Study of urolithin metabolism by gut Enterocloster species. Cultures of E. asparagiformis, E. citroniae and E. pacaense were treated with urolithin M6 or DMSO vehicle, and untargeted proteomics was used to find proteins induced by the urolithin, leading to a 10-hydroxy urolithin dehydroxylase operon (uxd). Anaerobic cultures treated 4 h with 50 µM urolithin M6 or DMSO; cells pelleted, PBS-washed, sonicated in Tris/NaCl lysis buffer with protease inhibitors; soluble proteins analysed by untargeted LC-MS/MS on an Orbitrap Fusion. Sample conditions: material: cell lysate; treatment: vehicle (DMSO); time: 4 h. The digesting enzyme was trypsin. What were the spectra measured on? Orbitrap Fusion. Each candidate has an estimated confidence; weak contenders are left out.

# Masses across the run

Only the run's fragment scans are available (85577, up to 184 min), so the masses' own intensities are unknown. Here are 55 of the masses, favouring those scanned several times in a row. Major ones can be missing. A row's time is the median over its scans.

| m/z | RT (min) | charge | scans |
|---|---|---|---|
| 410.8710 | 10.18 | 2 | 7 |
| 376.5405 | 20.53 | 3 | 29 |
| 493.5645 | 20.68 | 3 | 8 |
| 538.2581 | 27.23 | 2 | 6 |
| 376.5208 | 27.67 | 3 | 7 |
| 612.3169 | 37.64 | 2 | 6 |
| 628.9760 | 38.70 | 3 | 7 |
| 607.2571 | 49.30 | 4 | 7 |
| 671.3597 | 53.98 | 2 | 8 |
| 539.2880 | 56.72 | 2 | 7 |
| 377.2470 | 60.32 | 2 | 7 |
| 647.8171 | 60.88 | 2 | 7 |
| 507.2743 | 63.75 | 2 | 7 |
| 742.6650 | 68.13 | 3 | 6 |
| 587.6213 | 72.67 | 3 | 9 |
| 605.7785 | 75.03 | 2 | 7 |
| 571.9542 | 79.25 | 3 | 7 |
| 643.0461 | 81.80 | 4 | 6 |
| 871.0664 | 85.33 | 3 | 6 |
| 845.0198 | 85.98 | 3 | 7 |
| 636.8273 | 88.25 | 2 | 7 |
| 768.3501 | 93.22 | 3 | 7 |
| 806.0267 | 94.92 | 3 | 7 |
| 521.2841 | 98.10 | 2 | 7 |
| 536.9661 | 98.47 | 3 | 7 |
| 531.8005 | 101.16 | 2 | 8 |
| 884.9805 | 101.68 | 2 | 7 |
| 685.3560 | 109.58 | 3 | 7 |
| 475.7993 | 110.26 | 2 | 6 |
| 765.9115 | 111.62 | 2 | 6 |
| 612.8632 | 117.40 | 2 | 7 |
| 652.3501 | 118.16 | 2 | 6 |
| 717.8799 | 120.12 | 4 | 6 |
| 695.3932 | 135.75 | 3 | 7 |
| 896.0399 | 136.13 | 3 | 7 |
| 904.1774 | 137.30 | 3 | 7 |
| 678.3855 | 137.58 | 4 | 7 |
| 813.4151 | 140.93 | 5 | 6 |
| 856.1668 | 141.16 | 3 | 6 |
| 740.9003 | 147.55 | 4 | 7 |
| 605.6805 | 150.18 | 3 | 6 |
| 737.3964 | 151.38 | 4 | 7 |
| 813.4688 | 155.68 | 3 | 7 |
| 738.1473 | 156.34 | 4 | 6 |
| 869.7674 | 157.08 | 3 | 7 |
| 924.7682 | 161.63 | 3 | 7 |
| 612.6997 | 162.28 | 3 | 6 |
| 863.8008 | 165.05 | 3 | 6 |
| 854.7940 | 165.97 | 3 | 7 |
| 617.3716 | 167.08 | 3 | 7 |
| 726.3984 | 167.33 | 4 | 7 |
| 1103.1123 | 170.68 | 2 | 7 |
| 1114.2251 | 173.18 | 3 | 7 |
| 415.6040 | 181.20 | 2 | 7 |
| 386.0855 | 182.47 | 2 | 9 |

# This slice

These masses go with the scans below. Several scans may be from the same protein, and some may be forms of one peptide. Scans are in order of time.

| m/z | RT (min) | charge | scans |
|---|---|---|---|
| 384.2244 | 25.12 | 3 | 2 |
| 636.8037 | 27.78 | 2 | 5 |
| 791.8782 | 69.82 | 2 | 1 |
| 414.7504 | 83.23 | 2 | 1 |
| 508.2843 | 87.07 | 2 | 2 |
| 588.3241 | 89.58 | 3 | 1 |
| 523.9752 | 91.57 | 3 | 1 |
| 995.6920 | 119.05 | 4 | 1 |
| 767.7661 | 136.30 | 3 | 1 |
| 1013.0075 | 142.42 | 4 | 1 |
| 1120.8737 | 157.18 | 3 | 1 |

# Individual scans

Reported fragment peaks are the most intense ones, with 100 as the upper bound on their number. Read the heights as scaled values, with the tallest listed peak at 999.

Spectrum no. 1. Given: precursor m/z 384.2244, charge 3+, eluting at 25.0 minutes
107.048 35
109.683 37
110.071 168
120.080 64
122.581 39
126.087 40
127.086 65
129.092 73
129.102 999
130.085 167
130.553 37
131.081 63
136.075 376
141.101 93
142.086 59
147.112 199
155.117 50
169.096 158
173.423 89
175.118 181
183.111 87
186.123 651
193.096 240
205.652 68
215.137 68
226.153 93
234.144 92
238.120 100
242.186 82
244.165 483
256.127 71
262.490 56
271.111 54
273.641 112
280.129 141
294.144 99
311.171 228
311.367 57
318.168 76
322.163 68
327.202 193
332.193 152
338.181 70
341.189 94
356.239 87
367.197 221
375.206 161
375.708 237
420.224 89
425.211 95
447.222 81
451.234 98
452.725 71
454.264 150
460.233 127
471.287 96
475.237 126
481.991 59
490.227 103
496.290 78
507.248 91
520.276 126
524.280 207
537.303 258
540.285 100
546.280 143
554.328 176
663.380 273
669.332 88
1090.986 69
Top hit: none found

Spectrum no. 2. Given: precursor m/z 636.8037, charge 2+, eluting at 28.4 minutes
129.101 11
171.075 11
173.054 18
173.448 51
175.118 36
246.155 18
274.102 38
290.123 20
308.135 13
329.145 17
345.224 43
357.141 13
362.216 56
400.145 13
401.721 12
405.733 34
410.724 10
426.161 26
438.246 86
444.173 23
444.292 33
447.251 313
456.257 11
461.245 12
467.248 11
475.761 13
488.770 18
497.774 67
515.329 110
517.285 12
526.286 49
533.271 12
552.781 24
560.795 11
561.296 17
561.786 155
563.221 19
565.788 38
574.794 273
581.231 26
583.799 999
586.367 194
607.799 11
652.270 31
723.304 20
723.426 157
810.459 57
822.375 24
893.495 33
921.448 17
Top hit: no confident match

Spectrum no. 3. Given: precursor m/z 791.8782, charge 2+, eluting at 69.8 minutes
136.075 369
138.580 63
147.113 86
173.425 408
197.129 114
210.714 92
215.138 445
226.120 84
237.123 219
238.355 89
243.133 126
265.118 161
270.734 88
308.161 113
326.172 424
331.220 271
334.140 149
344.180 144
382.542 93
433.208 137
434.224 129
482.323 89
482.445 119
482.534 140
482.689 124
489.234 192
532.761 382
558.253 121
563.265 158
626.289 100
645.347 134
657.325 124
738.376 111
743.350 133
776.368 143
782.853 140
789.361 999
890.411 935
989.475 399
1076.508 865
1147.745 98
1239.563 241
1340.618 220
Top hit: EITYSVTPEEGTEK [99%]
From: Peptidase M16 inactive domain protein (CLOSTASPAR_01547, C0CX26, [Clostridium] asparagiforme)
Fragment matches:
m/z 136.075: Imm-Y
m/z 147.113: y1
m/z 215.138: a2
m/z 237.123: internal-TY-CO
m/z 243.133: b2
m/z 265.118: internal-TY
m/z 326.172: b3-H2O
m/z 344.180: b3
m/z 434.224: y4
m/z 489.234: b4-H2O
m/z 563.265: y5
m/z 789.361: y7
m/z 890.411: y8
m/z 989.475: y9
m/z 1076.508: y10
m/z 1239.563: y11
m/z 1340.618: y12

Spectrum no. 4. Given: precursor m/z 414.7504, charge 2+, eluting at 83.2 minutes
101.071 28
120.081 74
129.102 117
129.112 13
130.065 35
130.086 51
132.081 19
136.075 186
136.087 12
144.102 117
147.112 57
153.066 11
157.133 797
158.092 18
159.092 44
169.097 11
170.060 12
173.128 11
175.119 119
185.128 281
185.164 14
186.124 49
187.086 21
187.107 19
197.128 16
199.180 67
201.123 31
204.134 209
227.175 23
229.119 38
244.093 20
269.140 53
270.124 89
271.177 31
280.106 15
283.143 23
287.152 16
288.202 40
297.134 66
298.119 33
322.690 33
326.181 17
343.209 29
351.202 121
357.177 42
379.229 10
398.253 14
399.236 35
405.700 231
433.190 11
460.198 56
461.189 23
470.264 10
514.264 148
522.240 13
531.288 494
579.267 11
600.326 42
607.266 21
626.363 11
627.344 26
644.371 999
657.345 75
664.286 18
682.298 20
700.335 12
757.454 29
Top hit: ALLDQLR [70%] / other [30%]
From: DNA repair exonuclease SbcCD ATPase subunit (ABID13_002087, A0ABV2FWQ5, Enterocloster citroniae), if the peptide is right
Fragment matches:
m/z 101.071: Imm-Q
m/z 129.112: Imm-R
m/z 157.133: a2
m/z 158.092: y1-NH3
m/z 175.119: y1
m/z 185.128: b2
m/z 199.180: internal-LL-CO
m/z 201.123: internal-LD-CO
m/z 227.175: internal-LL
m/z 229.119: internal-LD
m/z 244.093: internal-DQ
m/z 271.177: y2-NH3
m/z 288.202: y2
m/z 322.690: y5^2
m/z 357.177: internal-LDQ
m/z 379.229: y6^2
m/z 398.253: y3-H2O
m/z 399.236: y3-NH3
m/z 514.264: y4-NH3
m/z 531.288: y4
m/z 626.363: y5-H2O
m/z 627.344: y5-NH3
m/z 644.371: y5
m/z 757.454: y6

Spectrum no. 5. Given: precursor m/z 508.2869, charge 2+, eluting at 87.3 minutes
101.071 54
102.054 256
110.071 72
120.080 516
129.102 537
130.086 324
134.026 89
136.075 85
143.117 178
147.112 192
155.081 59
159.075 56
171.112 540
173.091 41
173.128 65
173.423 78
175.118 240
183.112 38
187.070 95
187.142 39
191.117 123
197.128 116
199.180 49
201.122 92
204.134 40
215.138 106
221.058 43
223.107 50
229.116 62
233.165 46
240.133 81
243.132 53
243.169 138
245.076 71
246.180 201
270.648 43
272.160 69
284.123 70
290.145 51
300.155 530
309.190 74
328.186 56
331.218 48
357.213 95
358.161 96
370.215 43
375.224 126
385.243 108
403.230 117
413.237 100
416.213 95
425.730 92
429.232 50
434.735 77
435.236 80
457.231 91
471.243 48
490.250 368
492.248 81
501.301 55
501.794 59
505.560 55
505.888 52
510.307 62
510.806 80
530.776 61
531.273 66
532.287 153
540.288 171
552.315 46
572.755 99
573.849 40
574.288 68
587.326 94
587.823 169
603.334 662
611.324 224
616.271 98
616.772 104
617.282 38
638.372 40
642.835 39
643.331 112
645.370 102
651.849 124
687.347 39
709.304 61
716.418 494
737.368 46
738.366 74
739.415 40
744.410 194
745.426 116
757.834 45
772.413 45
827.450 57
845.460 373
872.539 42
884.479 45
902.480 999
Top hit: LGEILDEVK [99%]
From: Peptidase M16 inactive domain protein (CLOSTASPAR_01547, C0CX26, [Clostridium] asparagiforme)
Fragment matches:
m/z 102.054: Imm-E
m/z 129.102: y1-H2O
m/z 130.086: y1-NH3
m/z 143.117: a2
m/z 147.112: y1
m/z 159.075: internal-GE-CO
m/z 171.112: b2
m/z 187.070: internal-GE
m/z 201.122: internal-LD-CO
m/z 215.138: internal-EI-CO
m/z 229.116: internal-LD
m/z 243.132: internal-EI
m/z 245.076: internal-DE
m/z 246.180: y2
m/z 272.160: a3
m/z 300.155: b3
m/z 357.213: y3-H2O
m/z 358.161: internal-LDE
m/z 375.224: y3
m/z 385.243: a4
m/z 413.237: b4
m/z 457.231: internal-LDEV
m/z 471.243: internal-EILD
m/z 490.250: y4
m/z 603.334: y5
m/z 716.418: y6
m/z 827.450: y7-H2O
m/z 845.460: y7
m/z 884.479: y8-H2O
m/z 902.480: y8

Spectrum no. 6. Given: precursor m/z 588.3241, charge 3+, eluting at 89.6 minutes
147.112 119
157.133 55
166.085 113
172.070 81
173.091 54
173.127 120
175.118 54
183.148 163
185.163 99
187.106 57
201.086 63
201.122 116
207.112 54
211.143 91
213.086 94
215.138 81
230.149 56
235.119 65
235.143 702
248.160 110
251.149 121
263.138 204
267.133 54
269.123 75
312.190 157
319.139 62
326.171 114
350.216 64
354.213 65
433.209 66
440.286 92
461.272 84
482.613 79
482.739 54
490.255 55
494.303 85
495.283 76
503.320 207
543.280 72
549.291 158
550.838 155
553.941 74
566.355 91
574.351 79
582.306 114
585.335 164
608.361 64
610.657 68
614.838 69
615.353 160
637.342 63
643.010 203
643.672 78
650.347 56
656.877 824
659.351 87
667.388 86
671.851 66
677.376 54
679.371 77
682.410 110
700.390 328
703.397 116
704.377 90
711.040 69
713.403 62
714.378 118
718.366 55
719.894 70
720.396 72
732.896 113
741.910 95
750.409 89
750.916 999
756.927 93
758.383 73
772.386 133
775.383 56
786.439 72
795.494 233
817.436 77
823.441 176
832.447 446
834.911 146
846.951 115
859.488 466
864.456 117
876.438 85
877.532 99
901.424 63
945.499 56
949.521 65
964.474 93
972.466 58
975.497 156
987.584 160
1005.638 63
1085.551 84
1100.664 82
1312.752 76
Top hit: VYTSPDLKGVELGGSLK [99%]
From: Glycerol-3-phosphate dehydrogenase [NAD(P)+] (gpsA, C0D0Q6, [Clostridium] asparagiforme)
Fragment matches:
m/z 147.112: y1
m/z 173.127: internal-SL-CO
m/z 201.122: internal-SL
m/z 213.086: internal-PD
m/z 235.143: a2
m/z 263.138: b2
m/z 326.171: internal-PDL
m/z 433.209: b4-H2O
m/z 461.272: y5
m/z 550.838: y11^2
m/z 574.351: y6
m/z 656.877: y13^2
m/z 671.851: b13-NH3^2
m/z 700.390: y14^2
m/z 703.397: y7
m/z 741.910: y15-H2O^2
m/z 750.916: y15^2
m/z 823.441: y16-H2O^2
m/z 832.447: y16^2
m/z 859.488: y9
m/z 987.584: y10
m/z 1100.664: y11
m/z 1312.752: y13

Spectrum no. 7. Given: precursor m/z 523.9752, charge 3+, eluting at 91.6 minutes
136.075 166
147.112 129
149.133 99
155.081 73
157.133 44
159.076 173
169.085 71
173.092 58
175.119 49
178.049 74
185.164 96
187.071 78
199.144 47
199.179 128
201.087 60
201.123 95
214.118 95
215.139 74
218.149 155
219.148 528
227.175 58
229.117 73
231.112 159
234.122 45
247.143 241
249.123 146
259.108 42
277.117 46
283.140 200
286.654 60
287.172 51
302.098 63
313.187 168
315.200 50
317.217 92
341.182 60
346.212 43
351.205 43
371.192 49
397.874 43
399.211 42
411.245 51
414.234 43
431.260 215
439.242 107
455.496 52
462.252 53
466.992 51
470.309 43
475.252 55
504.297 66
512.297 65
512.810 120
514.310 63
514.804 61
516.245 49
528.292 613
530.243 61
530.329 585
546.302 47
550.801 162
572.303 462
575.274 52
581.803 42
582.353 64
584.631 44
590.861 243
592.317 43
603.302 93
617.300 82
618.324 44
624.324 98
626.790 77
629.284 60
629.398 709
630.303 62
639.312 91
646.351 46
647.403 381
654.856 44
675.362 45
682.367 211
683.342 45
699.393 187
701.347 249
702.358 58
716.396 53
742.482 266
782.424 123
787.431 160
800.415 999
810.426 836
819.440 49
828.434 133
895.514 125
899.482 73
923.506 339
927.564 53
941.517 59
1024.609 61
Top hit: EFLRPGQIVVNVAK [99%]
From: Glycerol-3-phosphate dehydrogenase [NAD(P)+] (gpsA, C0D0Q6, [Clostridium] asparagiforme)
Fragment matches:
m/z 147.112: y1
m/z 155.081: internal-PG
m/z 199.144: internal-VV
m/z 201.123: y2-NH3
m/z 214.118: internal-VN
m/z 218.149: y2
m/z 249.123: a2
m/z 259.108: b2-H2O
m/z 277.117: b2
m/z 283.140: internal-PGQ
m/z 313.187: internal-VVN
m/z 315.200: y6^2
m/z 317.217: y3
m/z 414.234: y4-NH3
m/z 431.260: y4
m/z 439.242: internal-RPGQ
m/z 462.252: b8-H2O^2
m/z 504.297: y10-NH3^2
m/z 512.810: y10^2
m/z 514.310: internal-FLRP
m/z 528.292: b4-H2O
m/z 530.329: y5
m/z 546.302: b4
m/z 590.861: y11^2
m/z 629.398: y6
m/z 647.403: y12^2
m/z 682.367: b6-H2O
m/z 742.482: y7
m/z 810.426: b7-H2O
m/z 828.434: b7
m/z 923.506: b8-H2O
m/z 927.564: y9
m/z 941.517: b8
m/z 1024.609: y10

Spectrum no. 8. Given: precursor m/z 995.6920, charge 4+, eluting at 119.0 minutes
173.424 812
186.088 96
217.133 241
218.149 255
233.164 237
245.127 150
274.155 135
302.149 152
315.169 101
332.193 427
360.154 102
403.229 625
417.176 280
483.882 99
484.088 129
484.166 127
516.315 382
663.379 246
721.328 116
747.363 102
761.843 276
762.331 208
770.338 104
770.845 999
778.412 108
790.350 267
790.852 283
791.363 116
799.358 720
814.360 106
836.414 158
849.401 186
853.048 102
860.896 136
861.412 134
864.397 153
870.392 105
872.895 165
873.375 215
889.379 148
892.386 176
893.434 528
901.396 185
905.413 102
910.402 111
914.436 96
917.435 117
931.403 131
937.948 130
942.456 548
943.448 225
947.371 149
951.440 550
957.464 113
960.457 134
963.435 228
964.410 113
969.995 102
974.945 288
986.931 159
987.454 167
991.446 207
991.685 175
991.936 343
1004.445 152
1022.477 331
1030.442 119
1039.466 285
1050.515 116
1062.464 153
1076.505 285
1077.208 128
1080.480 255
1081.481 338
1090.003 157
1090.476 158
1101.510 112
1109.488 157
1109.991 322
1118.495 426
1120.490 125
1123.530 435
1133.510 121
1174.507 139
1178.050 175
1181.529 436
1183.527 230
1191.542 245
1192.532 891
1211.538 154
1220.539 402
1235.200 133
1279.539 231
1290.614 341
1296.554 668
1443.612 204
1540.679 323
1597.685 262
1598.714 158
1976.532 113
Top hit: unknown

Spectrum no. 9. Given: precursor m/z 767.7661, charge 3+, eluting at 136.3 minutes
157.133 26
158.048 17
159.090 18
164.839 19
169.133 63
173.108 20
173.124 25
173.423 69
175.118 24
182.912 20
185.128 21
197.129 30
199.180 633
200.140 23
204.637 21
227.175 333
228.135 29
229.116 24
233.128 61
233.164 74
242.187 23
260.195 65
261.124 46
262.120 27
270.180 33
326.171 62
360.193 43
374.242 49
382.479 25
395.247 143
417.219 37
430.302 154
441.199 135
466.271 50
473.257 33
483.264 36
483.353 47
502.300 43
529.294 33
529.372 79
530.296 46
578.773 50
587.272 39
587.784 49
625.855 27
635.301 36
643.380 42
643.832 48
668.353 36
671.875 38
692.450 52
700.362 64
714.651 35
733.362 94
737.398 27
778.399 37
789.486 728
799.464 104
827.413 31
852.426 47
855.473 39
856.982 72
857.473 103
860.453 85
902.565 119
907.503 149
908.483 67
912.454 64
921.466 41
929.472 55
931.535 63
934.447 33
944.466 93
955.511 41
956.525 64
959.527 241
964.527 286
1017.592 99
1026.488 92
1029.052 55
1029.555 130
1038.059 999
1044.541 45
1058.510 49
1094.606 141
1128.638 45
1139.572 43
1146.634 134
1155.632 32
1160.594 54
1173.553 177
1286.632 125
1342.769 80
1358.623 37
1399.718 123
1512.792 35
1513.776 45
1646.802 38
Top hit: ILFNTDRVPVEDLPYVGLLK [99%]
From: Peptidase M16 inactive domain protein (CLOSTASPAR_01547, C0CX26, [Clostridium] asparagiforme)
Fragment matches:
m/z 169.133: internal-VP-CO
m/z 197.129: internal-VP
m/z 199.180: a2
m/z 227.175: b2
m/z 229.116: internal-VE
m/z 233.128: internal-PY-CO
m/z 242.187: y2-H2O
m/z 260.195: y2
m/z 261.124: internal-PY
m/z 262.120: internal-FN
m/z 270.180: internal-VGL
m/z 326.171: internal-PVE
m/z 360.193: internal-PYV
m/z 374.242: b3
m/z 395.247: y7^2
m/z 430.302: y4
m/z 441.199: internal-PVED
m/z 529.372: y5
m/z 530.296: internal-PYVGL
m/z 643.380: internal-PYVGLL
m/z 671.875: y12^2
m/z 700.362: b12^2
m/z 789.486: y7
m/z 799.464: y14^2
m/z 856.982: y15^2
m/z 860.453: b7
m/z 902.565: y8
m/z 907.503: y16^2
m/z 931.535: a8
m/z 955.511: y17-H2O^2
m/z 959.527: b8
m/z 964.527: y17^2
m/z 1017.592: y9
m/z 1029.052: y18-H2O^2
m/z 1029.555: y18-NH3^2
m/z 1038.059: y18^2
m/z 1094.606: y19^2
m/z 1128.638: y10-H2O
m/z 1146.634: y10
m/z 1155.632: b10
m/z 1342.769: y12
m/z 1399.718: b12
m/z 1512.792: b13

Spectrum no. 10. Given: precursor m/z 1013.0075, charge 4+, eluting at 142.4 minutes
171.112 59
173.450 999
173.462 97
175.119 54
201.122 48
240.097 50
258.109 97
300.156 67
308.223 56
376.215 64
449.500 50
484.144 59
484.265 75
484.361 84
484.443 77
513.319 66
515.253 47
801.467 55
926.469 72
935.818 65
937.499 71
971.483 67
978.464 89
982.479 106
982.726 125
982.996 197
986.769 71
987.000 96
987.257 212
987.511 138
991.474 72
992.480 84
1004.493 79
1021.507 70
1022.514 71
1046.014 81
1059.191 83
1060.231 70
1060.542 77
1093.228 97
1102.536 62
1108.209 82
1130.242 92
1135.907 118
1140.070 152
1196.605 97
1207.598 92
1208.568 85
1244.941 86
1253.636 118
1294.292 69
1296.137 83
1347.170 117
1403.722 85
Top hit: AVEQSEQTLEQLTAEIGQLQSKEDVFSEEIEKQQR as its M+1 isotope [30%] / AVEQSEQTLEQLTAEIGQ[+0.9840]LQSKEDVFSEEIEKQQR [25%] / AVEQSEQTLEQLTAEIGQLQ[+0.9840]SKEDVFSEEIEKQQR [20%] / other [25%]
From: DNA repair exonuclease SbcCD ATPase subunit (ABID13_002087, A0ABV2FWQ5, Enterocloster citroniae), if the peptide is right
Fragment matches (top candidate):
m/z 171.112: b2
m/z 175.119: y1
m/z 300.156: b3
m/z 515.253: b5
m/z 801.467: y6
m/z 926.469: y15^2
m/z 935.818: y24^3
m/z 1021.507: y26^3
m/z 1059.191: y27^3
m/z 1102.536: y18-NH3^2
m/z 1207.598: y31^3
m/z 1296.137: y22^2

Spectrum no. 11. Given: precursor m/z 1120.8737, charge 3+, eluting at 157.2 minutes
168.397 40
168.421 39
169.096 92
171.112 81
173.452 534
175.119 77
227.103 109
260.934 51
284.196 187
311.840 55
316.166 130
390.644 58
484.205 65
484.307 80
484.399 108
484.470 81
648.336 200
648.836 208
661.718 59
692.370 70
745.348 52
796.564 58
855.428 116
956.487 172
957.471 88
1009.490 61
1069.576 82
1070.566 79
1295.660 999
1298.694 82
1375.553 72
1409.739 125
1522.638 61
Top hit: AVLFPDNSYANESGGDPAFIPELTYEQFIR [90%]
From: Peptidase M16 inactive domain protein (CLOSTASPAR_01547, C0CX26, [Clostridium] asparagiforme)
Fragment matches:
m/z 169.096: internal-PA
m/z 171.112: b2
m/z 175.119: y1
m/z 227.103: internal-PE
m/z 284.196: b3
m/z 316.166: internal-PAF
m/z 648.336: y10^2
m/z 648.836: y10^2 13C
m/z 692.370: y5
m/z 855.428: y6
m/z 956.487: y7
m/z 1069.576: y8
m/z 1295.660: y10

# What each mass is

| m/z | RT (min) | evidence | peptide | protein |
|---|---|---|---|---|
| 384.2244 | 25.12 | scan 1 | not assigned | - |
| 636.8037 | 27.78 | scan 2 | not assigned | - |
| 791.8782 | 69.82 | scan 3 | EITYSVTPEEGTEK | Peptidase M16 inactive domain protein (C0CX26) |
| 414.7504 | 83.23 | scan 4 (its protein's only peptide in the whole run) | ALLDQLR (uncertain) | DNA repair exonuclease SbcCD ATPase subunit (A0ABV2FWQ5), if the peptide is right (rests on one peptide) |
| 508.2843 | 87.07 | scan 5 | LGEILDEVK | Peptidase M16 inactive domain protein (C0CX26) |
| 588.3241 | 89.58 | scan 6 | VYTSPDLKGVELGGSLK | gpsA |
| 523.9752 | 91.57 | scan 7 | EFLRPGQIVVNVAK | gpsA |
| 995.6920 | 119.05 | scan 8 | not assigned | - |
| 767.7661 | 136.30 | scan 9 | ILFNTDRVPVEDLPYVGLLK | Peptidase M16 inactive domain protein (C0CX26) |
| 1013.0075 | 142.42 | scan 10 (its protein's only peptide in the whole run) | AVEQSEQTLEQLTAEIGQLQSKEDVFSEEIEKQQR as its M+1 isotope (only a guess) | DNA repair exonuclease SbcCD ATPase subunit (A0ABV2FWQ5), if the peptide is right (rests on one peptide) |
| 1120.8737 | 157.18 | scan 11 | AVLFPDNSYANESGGDPAFIPELTYEQFIR | Peptidase M16 inactive domain protein (C0CX26) |

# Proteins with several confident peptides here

- Scans 3, 5, 9 and 11: 4 peptides of Peptidase M16 inactive domain protein (CLOSTASPAR_01547, C0CX26, [Clostridium] asparagiforme). These scans cover residues 195-224, 284-297, 574-593 and 673-681 of its 990 residues.
- Scans 6 and 7: 2 peptides of Glycerol-3-phosphate dehydrogenase [NAD(P)+] (gpsA, C0D0Q6, [Clostridium] asparagiforme). These scans cover residues 102-115 and 182-198 of its 347 residues.